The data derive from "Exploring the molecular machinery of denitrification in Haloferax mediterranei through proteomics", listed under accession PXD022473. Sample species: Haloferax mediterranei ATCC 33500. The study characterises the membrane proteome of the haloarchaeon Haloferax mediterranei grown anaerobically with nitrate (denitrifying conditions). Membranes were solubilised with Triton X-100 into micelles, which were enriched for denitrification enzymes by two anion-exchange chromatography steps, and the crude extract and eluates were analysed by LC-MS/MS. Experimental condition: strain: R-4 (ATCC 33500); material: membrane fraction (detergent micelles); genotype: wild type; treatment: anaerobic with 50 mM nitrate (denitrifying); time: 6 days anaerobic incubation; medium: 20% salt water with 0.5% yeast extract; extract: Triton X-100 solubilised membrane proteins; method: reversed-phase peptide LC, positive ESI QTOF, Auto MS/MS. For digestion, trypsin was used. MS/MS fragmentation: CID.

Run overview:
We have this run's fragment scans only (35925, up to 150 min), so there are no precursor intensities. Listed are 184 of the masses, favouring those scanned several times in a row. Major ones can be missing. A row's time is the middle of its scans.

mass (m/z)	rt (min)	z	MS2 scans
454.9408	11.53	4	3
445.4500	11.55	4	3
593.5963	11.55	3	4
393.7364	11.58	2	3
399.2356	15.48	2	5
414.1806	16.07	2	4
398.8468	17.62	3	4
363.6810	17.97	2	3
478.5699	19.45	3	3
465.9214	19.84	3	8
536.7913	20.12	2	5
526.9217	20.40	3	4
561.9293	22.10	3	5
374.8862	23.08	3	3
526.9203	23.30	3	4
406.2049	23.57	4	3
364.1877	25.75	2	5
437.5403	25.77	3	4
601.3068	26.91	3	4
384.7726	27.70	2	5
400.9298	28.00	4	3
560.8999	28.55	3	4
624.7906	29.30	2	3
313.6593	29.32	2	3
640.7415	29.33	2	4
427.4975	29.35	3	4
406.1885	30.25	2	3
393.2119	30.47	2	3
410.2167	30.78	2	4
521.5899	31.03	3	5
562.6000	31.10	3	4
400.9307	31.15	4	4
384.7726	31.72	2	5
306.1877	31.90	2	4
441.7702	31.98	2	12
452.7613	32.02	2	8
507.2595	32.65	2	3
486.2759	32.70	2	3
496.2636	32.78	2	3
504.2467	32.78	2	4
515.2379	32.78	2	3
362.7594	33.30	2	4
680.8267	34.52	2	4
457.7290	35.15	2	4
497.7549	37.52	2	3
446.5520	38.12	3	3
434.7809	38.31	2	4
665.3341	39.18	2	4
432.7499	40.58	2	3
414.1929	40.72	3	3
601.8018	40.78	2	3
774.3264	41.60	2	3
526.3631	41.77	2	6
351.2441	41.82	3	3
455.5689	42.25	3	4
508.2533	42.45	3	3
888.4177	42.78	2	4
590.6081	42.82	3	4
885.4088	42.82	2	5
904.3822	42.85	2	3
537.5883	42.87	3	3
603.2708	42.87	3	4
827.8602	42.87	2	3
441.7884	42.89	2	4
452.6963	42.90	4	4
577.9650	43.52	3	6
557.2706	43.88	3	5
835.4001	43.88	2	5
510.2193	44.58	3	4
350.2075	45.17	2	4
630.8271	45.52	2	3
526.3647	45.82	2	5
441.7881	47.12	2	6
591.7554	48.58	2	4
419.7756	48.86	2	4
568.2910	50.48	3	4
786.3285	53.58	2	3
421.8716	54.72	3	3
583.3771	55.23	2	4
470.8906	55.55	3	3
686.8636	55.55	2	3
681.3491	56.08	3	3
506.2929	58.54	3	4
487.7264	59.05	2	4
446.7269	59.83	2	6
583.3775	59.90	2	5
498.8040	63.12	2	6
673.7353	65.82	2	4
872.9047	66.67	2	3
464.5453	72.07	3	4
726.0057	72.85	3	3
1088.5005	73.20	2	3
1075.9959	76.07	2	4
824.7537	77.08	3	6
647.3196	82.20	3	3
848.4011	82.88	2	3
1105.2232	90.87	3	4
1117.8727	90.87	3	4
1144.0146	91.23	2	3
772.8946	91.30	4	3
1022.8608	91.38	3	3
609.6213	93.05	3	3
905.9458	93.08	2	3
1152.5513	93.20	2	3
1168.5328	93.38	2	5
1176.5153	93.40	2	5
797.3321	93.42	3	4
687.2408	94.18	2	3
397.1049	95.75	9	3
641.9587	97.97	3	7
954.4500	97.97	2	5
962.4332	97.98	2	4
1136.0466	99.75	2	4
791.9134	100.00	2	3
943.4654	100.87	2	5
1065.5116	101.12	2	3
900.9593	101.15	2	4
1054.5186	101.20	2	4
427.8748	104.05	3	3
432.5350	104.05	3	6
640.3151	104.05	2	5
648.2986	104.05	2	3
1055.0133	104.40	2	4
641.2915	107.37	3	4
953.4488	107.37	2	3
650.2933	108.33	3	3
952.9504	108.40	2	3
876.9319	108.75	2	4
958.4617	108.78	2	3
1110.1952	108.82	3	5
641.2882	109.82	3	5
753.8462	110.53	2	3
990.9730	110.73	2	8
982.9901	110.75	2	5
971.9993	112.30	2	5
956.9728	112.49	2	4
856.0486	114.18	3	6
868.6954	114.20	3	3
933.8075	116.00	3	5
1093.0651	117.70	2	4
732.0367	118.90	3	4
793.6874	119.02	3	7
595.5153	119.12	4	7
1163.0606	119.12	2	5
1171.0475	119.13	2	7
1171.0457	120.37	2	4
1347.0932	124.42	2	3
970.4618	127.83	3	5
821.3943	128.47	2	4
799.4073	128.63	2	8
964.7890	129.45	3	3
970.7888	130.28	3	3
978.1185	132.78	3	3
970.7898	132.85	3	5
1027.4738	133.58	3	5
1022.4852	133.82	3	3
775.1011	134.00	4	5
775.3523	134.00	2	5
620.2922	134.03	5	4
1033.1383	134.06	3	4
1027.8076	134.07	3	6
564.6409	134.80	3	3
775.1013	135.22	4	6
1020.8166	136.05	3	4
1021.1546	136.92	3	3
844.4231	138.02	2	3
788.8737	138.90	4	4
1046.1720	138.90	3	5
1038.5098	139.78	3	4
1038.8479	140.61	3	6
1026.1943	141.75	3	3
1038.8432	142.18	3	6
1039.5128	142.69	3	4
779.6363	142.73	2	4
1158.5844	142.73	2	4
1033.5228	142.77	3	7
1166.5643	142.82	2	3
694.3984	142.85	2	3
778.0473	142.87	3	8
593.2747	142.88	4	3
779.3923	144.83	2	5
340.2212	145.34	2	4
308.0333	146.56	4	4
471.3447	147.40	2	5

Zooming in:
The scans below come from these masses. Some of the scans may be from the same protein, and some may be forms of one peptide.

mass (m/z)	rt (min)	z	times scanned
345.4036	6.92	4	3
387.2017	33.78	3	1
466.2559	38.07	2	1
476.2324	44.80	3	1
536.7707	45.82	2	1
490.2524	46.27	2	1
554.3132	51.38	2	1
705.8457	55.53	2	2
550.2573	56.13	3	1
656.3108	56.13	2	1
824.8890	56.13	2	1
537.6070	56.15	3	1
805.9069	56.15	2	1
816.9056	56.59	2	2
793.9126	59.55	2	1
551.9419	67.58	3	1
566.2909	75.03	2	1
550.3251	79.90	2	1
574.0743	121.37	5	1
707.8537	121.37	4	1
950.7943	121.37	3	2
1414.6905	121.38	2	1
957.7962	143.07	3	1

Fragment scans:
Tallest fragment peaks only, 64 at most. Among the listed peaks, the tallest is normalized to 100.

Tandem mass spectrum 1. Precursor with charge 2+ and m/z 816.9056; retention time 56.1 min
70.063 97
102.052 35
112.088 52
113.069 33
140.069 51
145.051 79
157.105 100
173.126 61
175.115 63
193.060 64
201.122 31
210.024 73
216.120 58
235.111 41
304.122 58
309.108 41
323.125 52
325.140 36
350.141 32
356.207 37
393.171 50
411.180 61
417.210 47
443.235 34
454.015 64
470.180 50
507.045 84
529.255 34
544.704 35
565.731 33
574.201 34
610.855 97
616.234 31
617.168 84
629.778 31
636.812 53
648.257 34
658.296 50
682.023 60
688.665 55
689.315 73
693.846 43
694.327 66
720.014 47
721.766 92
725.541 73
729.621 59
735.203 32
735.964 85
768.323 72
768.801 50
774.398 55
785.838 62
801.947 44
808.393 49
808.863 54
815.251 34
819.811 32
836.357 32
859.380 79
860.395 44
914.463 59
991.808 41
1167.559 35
Rank 1: no peptide assigned

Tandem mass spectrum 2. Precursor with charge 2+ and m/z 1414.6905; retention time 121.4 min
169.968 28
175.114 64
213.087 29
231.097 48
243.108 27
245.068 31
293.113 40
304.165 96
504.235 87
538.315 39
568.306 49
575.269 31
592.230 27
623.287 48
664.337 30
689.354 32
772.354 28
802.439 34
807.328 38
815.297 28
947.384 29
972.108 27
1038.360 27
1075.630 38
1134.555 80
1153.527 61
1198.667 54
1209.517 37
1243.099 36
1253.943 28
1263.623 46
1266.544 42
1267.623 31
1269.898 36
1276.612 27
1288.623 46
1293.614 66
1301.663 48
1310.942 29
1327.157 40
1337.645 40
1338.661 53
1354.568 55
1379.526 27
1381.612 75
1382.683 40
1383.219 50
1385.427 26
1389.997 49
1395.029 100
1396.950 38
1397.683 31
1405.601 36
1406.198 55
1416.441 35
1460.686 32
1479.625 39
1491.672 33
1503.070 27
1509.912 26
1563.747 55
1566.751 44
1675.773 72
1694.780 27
Rank 1: LETVESELHDIAVEEGEFLLAAEER
Confidence: fairly confident, 90%
Peak assignments:
175.114  y1 +R
304.165  y2 +E
504.235  y4 +AE
575.269  y5 +A
1134.555  y10
1263.623  y11 +E
1243.099  y22^2
1293.614  y23^2 +T
1153.527  b10
1337.645  b12 +IA
1694.780  b15 +VEE
1406.198  parent-17^2

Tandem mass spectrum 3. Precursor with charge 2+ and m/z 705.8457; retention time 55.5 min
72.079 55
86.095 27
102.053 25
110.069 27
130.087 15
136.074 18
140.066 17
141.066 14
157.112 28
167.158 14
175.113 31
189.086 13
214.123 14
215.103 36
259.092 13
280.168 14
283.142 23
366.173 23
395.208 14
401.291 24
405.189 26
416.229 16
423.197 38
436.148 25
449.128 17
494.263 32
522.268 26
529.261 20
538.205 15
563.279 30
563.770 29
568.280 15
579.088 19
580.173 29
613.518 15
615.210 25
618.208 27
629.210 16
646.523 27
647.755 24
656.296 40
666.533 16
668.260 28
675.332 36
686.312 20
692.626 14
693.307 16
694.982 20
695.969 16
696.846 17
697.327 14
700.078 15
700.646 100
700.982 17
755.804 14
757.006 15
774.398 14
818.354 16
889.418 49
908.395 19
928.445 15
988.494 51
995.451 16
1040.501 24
Rank 1: VGEHVDVEELER
Confidence: leaning, 80%
Other candidates: other (doubtful, 20%)
Peak assignments:
675.332  y5
774.398  y6 +V
889.418  y7 +D
988.494  y8 +V
563.279  y9^2 +H
423.197  b4
522.268  b5 +V
529.261  y4-17
405.189  b4-18
696.846  parent-18^2
697.327  parent-17^2
72.079  V immonium
86.095  L/I immonium
102.053  E immonium
110.069  H immonium

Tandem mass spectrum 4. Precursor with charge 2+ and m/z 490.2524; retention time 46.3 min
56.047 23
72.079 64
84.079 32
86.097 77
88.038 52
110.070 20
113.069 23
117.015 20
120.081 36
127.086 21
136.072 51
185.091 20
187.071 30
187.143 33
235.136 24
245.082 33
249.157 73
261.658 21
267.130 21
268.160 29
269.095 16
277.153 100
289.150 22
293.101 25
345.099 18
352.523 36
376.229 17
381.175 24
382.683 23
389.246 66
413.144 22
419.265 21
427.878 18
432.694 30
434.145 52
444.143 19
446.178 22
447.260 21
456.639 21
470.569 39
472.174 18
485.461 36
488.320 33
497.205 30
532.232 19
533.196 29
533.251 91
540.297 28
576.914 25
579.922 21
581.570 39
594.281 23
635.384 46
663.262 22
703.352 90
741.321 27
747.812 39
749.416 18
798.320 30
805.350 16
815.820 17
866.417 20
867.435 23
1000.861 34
Rank 1: DDNFVTIR
Confidence: fairly confident, 90%
Peak assignments:
389.246  y3 +TIR
488.320  y4 +V
635.384  y5 +F
749.416  y6 +N
345.099  b3 +DDN
805.350  b7
88.038  a1
72.079  V immonium
86.097  L/I immonium
120.081  F immonium

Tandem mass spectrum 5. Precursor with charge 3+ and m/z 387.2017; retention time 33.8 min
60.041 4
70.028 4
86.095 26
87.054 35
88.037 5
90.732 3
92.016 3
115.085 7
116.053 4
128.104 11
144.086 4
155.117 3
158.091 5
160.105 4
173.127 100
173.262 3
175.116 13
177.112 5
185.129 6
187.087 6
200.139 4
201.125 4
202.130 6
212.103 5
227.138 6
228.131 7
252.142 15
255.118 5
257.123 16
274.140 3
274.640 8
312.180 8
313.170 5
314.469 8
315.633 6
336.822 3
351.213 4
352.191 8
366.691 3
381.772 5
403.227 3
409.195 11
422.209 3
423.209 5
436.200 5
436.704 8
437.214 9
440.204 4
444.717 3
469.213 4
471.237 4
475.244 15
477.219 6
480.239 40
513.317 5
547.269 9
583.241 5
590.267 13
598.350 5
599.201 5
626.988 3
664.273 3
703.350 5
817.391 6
Rank 1: SIAANIDYHR
Confidence: confident, 99%
Peak assignments:
175.116  y1 +R
312.180  y2 +H
475.244  y3 +Y
590.267  y4 +D
703.350  y5 +I
817.391  y6 +N
409.195  y6^2
444.717  y7^2 +A
480.239  y8^2 +A
201.125  b2 +SI
158.091  y1-17
436.200  y7-17^2
471.237  y8-18^2
173.127  a2
185.129  int IA
257.123  int AAN
86.095  L/I immonium
87.054  N immonium

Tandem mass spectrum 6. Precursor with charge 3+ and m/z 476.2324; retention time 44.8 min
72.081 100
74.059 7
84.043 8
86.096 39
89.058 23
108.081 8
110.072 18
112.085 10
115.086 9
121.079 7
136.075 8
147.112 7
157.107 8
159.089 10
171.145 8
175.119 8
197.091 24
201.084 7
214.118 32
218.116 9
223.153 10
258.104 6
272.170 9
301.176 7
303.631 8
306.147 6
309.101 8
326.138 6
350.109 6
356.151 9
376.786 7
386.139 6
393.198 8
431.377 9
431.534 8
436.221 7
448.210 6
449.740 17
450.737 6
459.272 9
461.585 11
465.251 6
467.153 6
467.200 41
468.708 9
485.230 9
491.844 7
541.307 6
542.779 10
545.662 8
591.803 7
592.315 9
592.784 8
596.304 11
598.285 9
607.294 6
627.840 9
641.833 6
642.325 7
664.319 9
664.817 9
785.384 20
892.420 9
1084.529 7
Rank 1: VNEWIDEGHLSK
Confidence: fairly confident, 90%
Peak assignments:
147.112  y1 +K
74.059  y1^2
541.307  y5
785.384  y7 +DE
393.198  y7^2
449.740  y8^2 +I
1084.529  y9 +W
542.779  y9^2
607.294  y10^2 +E
664.319  y11^2 +N
214.118  b2 +VN
642.325  b5 +EWI
598.285  y10-18^2
197.091  b2-17
326.138  b3-17
72.081  V immonium
84.043  E-18 immonium
86.096  L/I immonium
110.072  H immonium
159.089  W immonium
664.817  y11^2+i

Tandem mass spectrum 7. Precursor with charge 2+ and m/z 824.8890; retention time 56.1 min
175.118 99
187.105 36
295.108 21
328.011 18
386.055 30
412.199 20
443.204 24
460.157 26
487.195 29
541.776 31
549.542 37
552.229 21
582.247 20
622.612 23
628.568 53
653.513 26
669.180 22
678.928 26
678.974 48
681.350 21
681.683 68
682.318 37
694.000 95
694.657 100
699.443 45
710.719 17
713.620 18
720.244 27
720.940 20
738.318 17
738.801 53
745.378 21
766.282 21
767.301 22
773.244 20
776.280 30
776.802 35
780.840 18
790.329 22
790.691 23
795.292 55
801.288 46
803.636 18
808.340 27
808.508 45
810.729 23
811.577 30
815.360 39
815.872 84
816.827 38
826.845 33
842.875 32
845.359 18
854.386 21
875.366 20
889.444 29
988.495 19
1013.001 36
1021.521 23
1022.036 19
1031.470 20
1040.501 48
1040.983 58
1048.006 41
Rank 1: no peptide assigned

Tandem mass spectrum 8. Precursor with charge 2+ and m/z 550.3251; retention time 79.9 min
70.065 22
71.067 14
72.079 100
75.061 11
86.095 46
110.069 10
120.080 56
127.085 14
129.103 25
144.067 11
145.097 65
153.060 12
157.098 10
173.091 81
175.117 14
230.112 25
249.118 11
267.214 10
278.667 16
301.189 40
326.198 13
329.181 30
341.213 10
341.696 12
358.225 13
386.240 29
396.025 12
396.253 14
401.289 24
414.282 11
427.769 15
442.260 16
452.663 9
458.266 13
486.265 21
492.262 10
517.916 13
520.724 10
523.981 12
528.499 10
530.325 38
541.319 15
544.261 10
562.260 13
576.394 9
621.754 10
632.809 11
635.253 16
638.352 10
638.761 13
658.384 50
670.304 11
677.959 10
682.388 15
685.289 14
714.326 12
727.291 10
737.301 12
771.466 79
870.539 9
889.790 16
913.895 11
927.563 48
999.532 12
Rank 1: TAGVLQELLR
Confidence: confident, 99%
Peak assignments:
175.117  y1 +R
401.289  y3 +LL
530.325  y4 +E
658.384  y5 +Q
771.466  y6 +L
386.240  y6^2
870.539  y7 +V
927.563  y8 +G
173.091  b2 +TA
230.112  b3 +G
329.181  b4 +V
442.260  b5 +L
145.097  a2
541.319  parent-18^2
72.079  V immonium
86.095  L/I immonium

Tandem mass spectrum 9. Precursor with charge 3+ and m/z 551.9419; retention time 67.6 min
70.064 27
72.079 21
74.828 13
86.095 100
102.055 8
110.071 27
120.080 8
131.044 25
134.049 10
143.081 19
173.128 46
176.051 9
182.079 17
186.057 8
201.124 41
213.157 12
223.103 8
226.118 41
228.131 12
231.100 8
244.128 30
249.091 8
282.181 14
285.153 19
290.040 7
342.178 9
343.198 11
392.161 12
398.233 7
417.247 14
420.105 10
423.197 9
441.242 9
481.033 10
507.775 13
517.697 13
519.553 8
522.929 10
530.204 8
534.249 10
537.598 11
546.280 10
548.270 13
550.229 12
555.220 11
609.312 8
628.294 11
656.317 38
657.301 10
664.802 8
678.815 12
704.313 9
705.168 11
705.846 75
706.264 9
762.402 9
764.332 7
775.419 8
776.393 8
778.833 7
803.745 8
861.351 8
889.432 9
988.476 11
Rank 1: (carb)-SIVGEHVDVEELER
Confidence: fairly confident, 90%
Peak assignments:
417.247  y3 +LER
546.280  y4 +E
889.432  y7 +DVE
988.476  y8 +V
656.317  y11^2 +GEH
705.846  y12^2 +V
762.402  y13^2 +I
131.044  b1 +(carb)-S
244.128  b2 +I
343.198  b3 +V
226.118  b2-18
423.197  int VGEH
72.079  V immonium
86.095  L/I immonium
102.055  E immonium
110.071  H immonium

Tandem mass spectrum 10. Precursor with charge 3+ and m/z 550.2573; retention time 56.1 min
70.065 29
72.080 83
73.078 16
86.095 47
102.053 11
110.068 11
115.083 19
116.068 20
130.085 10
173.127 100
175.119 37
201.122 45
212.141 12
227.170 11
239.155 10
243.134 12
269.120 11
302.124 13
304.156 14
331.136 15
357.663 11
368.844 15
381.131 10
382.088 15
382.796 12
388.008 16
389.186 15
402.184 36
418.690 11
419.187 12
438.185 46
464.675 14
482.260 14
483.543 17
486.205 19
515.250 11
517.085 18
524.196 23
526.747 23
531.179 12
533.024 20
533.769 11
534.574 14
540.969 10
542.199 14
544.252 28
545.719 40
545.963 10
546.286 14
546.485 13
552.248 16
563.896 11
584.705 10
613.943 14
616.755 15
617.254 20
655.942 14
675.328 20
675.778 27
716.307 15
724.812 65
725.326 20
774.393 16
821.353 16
Rank 1: SIVGEHVDVEELER, carrying a calcium ion in place of two protons (+37.947 Da) at an undetermined site
Confidence: fairly confident, 90%
Peak assignments:
175.119  y1 +R
304.156  y2 +E
546.286  y4 +EL
675.328  y5 +E
774.393  y6 +V
724.812  y12^2
483.543  y12^3
201.122  b2 +SI
524.196  b5 +VGE(ca)
331.136  b6^2 +H
438.185  b8^2 +VD
552.248  b10^2 +VE
616.755  b11^2 +E
716.307  y12-17^2
173.127  a2
544.252  parent-18^3
243.134  int EL
72.080  V immonium
86.095  L/I immonium
110.068  H immonium
617.254  b11^2+i

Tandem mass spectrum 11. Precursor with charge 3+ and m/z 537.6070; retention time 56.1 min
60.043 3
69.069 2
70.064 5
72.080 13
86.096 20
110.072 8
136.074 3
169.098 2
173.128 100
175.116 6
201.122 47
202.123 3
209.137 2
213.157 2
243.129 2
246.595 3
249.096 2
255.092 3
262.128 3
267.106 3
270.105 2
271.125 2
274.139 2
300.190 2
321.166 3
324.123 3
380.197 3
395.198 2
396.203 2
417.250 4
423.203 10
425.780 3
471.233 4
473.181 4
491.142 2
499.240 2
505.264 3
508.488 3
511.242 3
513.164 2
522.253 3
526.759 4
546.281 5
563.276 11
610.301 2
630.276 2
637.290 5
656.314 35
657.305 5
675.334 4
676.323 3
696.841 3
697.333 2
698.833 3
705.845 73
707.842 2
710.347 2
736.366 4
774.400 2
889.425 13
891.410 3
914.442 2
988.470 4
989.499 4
Against scan 10, this peptide measures about 37.95 Da lighter. Shared peaks include scan 10's b2, y1, y4, y5 and y6. Moved by the same mass, divided by the ion's charge: that scan's y12^2 to 705.845.
Rank 1: SIVGEHVDVEELER
Confidence: confident, 99%
Peak assignments:
175.116  y1 +R
417.250  y3 +LE
546.281  y4 +E
675.334  y5 +E
774.400  y6 +V
889.425  y7 +D
563.276  y9^2 +HV
656.314  y11^2 +GE
705.845  y12^2 +V
201.122  b2 +SI
300.190  b3 +V
696.841  y12-18^2
697.333  y12-17^2
173.128  a2
249.096  int EH-18
267.106  int EH
72.080  V immonium
86.096  L/I immonium
110.072  H immonium

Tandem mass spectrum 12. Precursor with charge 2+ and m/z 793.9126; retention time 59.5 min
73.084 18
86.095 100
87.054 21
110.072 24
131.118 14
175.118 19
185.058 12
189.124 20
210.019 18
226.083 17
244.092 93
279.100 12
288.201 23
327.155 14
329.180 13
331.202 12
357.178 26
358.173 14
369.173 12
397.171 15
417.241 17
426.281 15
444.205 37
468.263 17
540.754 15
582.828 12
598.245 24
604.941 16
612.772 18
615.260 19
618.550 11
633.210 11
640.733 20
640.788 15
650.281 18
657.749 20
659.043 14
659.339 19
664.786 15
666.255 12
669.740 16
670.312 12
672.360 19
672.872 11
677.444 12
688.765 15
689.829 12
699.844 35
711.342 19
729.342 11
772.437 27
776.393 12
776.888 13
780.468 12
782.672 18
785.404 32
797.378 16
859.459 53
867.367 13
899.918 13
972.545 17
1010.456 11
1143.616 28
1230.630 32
Rank 1: NELSGNISLNQELR
Confidence: confident, 99%
Peak assignments:
175.118  y1 +R
288.201  y2 +L
417.241  y3 +E
659.339  y5 +NQ
772.437  y6 +L
859.459  y7 +S
972.545  y8 +I
1143.616  y10 +GN
1230.630  y11 +S
672.360  y12^2 +L
244.092  b2 +NE
357.178  b3 +L
444.205  b4 +S
615.260  b6 +GN
226.083  b2-18
598.245  b6-17
711.342  b7-17
797.378  b8-18
87.054  a1
329.180  a3
785.404  parent-17^2
86.095  L/I immonium

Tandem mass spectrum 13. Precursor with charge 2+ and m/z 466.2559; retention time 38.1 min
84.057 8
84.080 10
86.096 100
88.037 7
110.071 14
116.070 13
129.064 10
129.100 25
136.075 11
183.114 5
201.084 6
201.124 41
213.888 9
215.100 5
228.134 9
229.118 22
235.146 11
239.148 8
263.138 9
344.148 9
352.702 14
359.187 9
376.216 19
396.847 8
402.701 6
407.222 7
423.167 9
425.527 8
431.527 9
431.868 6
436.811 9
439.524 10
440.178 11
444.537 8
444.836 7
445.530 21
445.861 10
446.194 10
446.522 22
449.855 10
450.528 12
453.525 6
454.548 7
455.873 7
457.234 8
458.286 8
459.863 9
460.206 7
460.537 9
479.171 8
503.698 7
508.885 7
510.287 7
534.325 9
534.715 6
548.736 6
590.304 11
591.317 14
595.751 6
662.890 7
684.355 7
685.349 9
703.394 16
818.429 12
Rank 1: LDIDVQKT
Confidence: fairly confident, 90%
Peak assignments:
376.216  y3 +QKT
590.304  y5 +DV
703.394  y6 +I
818.429  y7 +D
229.118  b2 +LD
457.234  b4 +ID
684.355  b6 +VQ
359.187  y3-17
201.124  a2
84.080  K-17 immonium
86.096  L/I immonium

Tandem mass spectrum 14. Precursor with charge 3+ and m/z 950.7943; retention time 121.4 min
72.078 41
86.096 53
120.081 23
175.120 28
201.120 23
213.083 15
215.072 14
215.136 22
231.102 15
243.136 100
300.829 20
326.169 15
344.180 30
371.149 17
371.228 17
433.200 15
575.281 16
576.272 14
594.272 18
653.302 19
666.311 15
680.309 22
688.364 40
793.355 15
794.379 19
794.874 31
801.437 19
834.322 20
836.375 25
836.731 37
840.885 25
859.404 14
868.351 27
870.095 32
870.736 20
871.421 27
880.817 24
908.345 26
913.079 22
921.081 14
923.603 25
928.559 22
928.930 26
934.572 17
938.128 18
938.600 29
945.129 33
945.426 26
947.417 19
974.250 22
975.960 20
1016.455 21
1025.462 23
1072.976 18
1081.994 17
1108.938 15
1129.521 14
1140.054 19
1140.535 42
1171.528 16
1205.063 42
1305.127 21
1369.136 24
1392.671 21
Rank 1: LETVESELHDIAVEEGEFLLAAEER with a sodium ion in place of a proton (+21.982 Da) (unlocalised)
Confidence: tentative, 40%
Other candidates: other (tentative, 60%)
Peak assignments:
175.120  y1 +R
433.200  y3 +EE
575.281  y5 +AA
688.364  y6 +L
801.437  y7 +L
1392.671  y12
1140.054  y20^2
1369.136  y24^2
243.136  b2 +LE
344.180  b3 +T
794.379  b14^2
1025.462  b18^2
1081.994  b19^2 +L
326.169  b3-18
1016.455  b18-18^2
215.136  a2
945.129  parent-17^3
72.078  V immonium
86.096  L/I immonium
120.081  F immonium
794.874  b14^2+i

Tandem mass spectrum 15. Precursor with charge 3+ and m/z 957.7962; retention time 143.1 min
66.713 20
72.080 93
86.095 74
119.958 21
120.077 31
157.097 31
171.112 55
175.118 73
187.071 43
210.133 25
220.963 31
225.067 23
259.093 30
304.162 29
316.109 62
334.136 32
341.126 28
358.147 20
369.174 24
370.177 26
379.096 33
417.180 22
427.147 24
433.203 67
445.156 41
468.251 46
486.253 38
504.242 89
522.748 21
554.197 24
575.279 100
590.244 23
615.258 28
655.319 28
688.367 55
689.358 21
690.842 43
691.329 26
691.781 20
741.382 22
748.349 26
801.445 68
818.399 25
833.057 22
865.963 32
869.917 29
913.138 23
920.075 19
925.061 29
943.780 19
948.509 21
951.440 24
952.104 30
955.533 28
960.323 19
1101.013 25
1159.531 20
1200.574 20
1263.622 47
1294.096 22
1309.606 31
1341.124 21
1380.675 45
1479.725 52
Against scan 2, this peptide measures about 43.00 Da heavier. Shared peaks include that scan's y1, y2, y4, y5 and y11. Moved by the same mass: that scan's b12 to 1380.675.
Rank 1: (carb)-LETVESELHDIAVEEGEFLLAAEER
Confidence: fairly confident, 90%
Peak assignments:
175.118  y1 +R
304.162  y2 +E
433.203  y3 +E
504.242  y4 +A
575.279  y5 +A
688.367  y6 +L
801.445  y7 +L
948.509  y8 +F
1263.622  y11 +EGE
157.097  b1 +(carb)-L
486.253  b4 +ETV
1309.606  b11
655.319  b11^2
1380.675  b12 +A
690.842  b12^2
1479.725  b13 +V
369.174  b3-18
468.251  b4-18
171.112  int AV
187.071  int EG
259.093  int EE
445.156  int EEGE
72.080  V immonium
86.095  L/I immonium

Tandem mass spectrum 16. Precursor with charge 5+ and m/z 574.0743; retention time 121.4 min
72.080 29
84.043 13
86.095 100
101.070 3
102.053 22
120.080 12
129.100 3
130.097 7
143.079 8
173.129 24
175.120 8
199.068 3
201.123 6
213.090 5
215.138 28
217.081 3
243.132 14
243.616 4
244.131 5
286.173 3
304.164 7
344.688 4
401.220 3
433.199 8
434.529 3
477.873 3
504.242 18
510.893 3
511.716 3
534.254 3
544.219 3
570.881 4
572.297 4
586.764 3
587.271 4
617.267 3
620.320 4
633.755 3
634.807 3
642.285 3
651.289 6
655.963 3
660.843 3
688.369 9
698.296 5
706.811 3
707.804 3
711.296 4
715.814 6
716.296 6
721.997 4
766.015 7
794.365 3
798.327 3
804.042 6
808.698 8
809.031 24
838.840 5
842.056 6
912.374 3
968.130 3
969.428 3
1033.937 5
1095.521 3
Against scan 2, this peptide measures about 37.97 Da heavier. The peaks in common include scan 2's y1, y2 and y4.
Rank 1: LETVESELHDIAVEEGEFLLAAEER + a calcium ion in place of two protons (+37.947 Da) (site open)
Confidence: fairly confident, 90%
Peak assignments:
175.120  y1 +R
304.164  y2 +E
433.199  y3 +E
504.242  y4 +A
688.369  y6 +LA
344.688  y6^2
401.220  y7^2 +L
586.764  y10^2 +GE(ca)F
651.289  y11^2 +E
715.814  y12^2 +E
655.963  y17^3
808.698  y21^3
243.132  b2 +LE
572.297  b5 +TVE
243.616  y4-18^2
642.285  y11-18^2
706.811  y12-18^2
1095.521  y19-18^2
215.138  a2
173.129  int TV-28
201.123  int TV
217.081  int ES
72.080  V immonium
84.043  E-18 immonium
86.095  L/I immonium
120.080  F immonium
587.271  y10^2+i

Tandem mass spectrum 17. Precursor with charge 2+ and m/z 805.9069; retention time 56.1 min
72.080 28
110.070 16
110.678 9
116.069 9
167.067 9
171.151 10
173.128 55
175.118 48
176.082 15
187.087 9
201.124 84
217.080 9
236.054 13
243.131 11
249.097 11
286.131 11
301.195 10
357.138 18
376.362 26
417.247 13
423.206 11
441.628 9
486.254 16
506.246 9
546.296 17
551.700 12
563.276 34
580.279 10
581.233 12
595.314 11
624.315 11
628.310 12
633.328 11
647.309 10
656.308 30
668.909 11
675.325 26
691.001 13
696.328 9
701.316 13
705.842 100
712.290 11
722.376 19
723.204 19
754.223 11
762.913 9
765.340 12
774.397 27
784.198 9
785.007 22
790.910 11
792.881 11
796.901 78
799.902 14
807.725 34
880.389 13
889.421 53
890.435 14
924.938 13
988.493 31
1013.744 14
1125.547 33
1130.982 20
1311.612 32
Same neutral mass as scan 11, in a different charge state and at about the same time. Shared peaks include scan 11's y1, y3, y5, y6, y7, y9^2, y11^2 and y12^2.
Rank 1: SIVGEHVDVEELER
Confidence: confident, 99%
Peak assignments:
175.118  y1 +R
417.247  y3 +LE
675.325  y5 +EE
774.397  y6 +V
889.421  y7 +D
988.493  y8 +V
1125.547  y9 +H
563.276  y9^2
1311.612  y11 +GE
656.308  y11^2
705.842  y12^2 +V
201.124  b2 +SI
486.254  b5 +VGE
722.376  b7 +HV
647.309  y11-18^2
173.128  a2
796.901  parent-18^2
243.131  int EL
72.080  V immonium
110.070  H immonium

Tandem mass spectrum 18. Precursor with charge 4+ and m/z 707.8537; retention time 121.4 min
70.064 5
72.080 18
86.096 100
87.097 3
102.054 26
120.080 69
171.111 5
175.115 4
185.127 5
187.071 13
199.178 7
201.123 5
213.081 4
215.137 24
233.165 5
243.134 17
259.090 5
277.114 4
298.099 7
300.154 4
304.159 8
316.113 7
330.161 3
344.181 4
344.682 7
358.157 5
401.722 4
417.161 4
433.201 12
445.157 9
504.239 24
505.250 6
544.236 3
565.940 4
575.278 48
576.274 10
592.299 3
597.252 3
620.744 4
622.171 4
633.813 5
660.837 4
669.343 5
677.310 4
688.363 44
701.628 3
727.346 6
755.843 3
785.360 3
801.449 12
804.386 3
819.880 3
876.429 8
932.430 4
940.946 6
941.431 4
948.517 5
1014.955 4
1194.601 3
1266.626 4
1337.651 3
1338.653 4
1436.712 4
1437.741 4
The same neutral mass as scan 2, in a different charge state and at about the same time. The peaks in common include that scan's b12, y2, y4 and y5.
Rank 1: LETVESELHDIAVEEGEFLLAAEER
Confidence: confident, 99%
Peak assignments:
304.159  y2 +ER
433.201  y3 +E
504.239  y4 +A
575.278  y5 +A
688.363  y6 +L
344.682  y6^2
801.449  y7 +L
948.517  y8 +F
243.134  b2 +LE
344.181  b3 +T
1266.626  b11
633.813  b11^2
1337.651  b12 +A
669.343  b12^2
1436.712  b13 +V
876.429  b16^2 +EEG
940.946  b17^2 +E
215.137  a2
171.111  int AV
185.127  int IA
187.071  int EG
201.123  int TV
259.090  int EE
300.154  int DIA
316.113  int EEG
445.157  int EEGE
72.080  V immonium
86.096  L/I immonium
102.054  E immonium
120.080  F immonium
87.097  L/I immonium+i
1338.653  b12+i

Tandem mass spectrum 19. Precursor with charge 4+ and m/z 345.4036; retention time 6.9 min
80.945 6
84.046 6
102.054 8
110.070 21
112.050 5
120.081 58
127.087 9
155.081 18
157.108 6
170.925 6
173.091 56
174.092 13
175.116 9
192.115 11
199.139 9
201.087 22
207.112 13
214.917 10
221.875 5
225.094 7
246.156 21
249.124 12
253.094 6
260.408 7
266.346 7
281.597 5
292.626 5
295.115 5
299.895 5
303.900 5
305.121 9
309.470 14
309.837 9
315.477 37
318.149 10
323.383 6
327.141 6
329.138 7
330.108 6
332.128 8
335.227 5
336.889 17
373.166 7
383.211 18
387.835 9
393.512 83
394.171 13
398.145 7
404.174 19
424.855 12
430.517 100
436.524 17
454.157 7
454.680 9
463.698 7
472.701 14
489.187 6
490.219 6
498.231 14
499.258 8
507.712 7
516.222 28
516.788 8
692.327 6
Rank 1: AEFSHDGHDHAR
Confidence: confident, 99%
Peak assignments:
175.116  y1 +R
246.156  y2 +A
383.211  y3 +H
318.149  y5^2 +HD
692.327  y6 +G
404.174  y7^2 +D
472.701  y8^2 +H
315.477  y8^3
516.222  y9^2 +S
393.512  y10^3 +F
436.524  y11^3 +E
201.087  b2 +AE
157.108  y1-18
463.698  y8-18^2
507.712  y9-17^2
173.091  a2
253.094  int HD
102.054  E immonium
110.070  H immonium
120.081  F immonium

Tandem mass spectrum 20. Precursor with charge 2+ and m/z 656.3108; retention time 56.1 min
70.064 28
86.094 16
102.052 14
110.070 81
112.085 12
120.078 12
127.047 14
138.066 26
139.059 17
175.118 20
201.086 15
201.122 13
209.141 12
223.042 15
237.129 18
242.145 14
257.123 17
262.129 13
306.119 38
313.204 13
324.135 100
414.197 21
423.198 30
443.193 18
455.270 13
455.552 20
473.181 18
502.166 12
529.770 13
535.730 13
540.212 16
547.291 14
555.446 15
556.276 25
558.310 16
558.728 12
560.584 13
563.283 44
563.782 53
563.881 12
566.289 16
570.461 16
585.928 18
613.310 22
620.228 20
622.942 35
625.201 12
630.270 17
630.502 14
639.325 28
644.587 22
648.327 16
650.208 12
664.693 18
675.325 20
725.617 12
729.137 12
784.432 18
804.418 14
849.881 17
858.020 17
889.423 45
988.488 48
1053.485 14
Compared with scan 11, the neutral mass is about 299.19 Da lighter. Recurring here: scan 11's y1, y5, y7 and y9^2.
Rank 1: GEHVDVEELER
Confidence: confident, 98%
Peak assignments:
175.118  y1 +R
675.325  y5
889.423  y7 +DV
988.488  y8 +V
563.283  y9^2 +H
324.135  b3 +GEH
423.198  b4 +V
306.119  b3-18
86.094  L/I immonium
110.070  H immonium
563.782  y9^2+i

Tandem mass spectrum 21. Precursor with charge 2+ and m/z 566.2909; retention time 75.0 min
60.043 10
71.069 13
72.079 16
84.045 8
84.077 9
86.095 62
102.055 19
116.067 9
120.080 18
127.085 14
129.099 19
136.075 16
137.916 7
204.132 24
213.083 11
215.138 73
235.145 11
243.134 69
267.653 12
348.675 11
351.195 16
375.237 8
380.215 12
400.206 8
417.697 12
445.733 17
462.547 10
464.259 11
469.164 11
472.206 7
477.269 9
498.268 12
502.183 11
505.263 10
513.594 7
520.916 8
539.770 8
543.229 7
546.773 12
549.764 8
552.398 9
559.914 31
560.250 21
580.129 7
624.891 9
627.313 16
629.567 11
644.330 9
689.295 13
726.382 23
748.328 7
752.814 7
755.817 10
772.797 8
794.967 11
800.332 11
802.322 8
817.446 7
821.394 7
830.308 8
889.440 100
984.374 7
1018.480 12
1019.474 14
Rank 1: LEYVEFFGK
Confidence: confident, 99%
Peak assignments:
204.132  y2 +GK
498.268  y4 +FF
627.313  y5 +E
726.382  y6 +V
889.440  y7 +Y
1018.480  y8 +E
243.134  b2 +LE
505.263  b4 +YV
215.138  a2
477.269  a4
72.079  V immonium
84.045  E-18 immonium
86.095  L/I immonium
102.055  E immonium
120.080  F immonium
136.075  Y immonium
1019.474  y8+i

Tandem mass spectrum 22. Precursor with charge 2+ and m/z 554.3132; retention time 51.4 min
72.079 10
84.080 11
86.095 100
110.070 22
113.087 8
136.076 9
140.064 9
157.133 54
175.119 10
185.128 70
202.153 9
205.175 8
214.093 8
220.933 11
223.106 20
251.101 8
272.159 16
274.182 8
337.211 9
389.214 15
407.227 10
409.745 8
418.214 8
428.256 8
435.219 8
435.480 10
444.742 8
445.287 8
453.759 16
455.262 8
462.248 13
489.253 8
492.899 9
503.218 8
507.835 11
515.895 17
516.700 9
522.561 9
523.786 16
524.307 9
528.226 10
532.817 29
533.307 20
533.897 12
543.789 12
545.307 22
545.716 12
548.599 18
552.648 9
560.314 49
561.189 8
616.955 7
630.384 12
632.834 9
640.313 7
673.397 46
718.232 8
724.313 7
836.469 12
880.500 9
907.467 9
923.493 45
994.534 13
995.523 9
Rank 1: no reliable match

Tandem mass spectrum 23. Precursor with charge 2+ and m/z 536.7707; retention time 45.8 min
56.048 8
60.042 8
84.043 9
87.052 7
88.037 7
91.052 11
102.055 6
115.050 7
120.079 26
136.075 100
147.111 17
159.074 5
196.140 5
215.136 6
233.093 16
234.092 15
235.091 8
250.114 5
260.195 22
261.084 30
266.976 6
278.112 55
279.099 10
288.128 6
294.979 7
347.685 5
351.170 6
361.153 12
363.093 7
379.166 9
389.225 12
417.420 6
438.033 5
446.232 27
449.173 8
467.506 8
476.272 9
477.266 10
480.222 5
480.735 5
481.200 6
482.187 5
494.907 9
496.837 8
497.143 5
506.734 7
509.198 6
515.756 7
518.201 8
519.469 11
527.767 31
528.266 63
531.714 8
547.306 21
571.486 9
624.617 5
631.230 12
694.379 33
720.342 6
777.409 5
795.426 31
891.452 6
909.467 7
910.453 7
Rank 1: YNTFASELK
Confidence: confident, 99%
Peak assignments:
147.111  y1 +K
260.195  y2 +L
476.272  y4 +SE
547.306  y5 +A
694.379  y6 +F
795.426  y7 +T
909.467  y8 +N
278.112  b2 +YN
379.166  b3 +T
777.409  y7-18
891.452  y8-18
446.232  y8-18^2
261.084  b2-17
361.153  b3-18
509.198  b4-17
250.114  a2
351.170  a3
527.767  parent-18^2
528.266  parent-17^2
84.043  E-18 immonium
102.055  E immonium
120.079  F immonium
136.075  Y immonium

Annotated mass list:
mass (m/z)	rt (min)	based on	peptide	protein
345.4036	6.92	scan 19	AEFSHDGHDHAR	atpI
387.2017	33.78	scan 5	SIAANIDYHR	MarR family transcriptional regulator (I3R480)
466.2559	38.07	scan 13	LDIDVQKT	atpI
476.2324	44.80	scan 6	VNEWIDEGHLSK	rssA
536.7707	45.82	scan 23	YNTFASELK	atpI
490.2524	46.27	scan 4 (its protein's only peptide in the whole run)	DDNFVTIR	Ca2+-transporting ATPase (M0J568) (rests on one peptide)
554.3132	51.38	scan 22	unknown	-
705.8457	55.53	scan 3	VGEHVDVEELER (uncertain)	atpI, if the peptide is right
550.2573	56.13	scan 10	SIVGEHVDVEELER and a calcium ion in place of two protons (+37.947 Da), position not fixed by the fragments	atpI
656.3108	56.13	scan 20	GEHVDVEELER	atpI
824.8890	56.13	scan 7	unknown	-
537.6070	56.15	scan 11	SIVGEHVDVEELER	atpI
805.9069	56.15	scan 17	SIVGEHVDVEELER	atpI
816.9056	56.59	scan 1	unknown	-
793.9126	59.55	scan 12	NELSGNISLNQELR	rssA
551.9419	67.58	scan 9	(carb)-SIVGEHVDVEELER	atpI
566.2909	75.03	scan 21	LEYVEFFGK	atpI
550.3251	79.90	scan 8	TAGVLQELLR	rssA
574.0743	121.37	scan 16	LETVESELHDIAVEEGEFLLAAEER and a calcium ion in place of two protons (+37.947 Da), position not fixed by the fragments	atpI
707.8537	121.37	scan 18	LETVESELHDIAVEEGEFLLAAEER	atpI
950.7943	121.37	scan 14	LETVESELHDIAVEEGEFLLAAEER, carrying a sodium ion in place of a proton (+21.982 Da) at an undetermined site (only a guess)	atpI, if the peptide is right
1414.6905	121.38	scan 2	LETVESELHDIAVEEGEFLLAAEER	atpI
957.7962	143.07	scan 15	(carb)-LETVESELHDIAVEEGEFLLAAEER	atpI

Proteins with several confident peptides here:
- Scans 2, 9, 10, 11, 13, 15, 16, 17, 18, 19, 20, 21 and 23: 7 peptides of A-type ATP synthase subunit I (atpI, I3R1C6). These scans cover residues 233-265, 289-323 and 699-707 of its 729 residues. Scans 3 and 14 may belong here too.
- Scans 6, 8 and 12: 3 peptides of Patatin (rssA, I3RBH0). These scans cover residues 23-32, 244-257 and 262-273 of its 321 residues.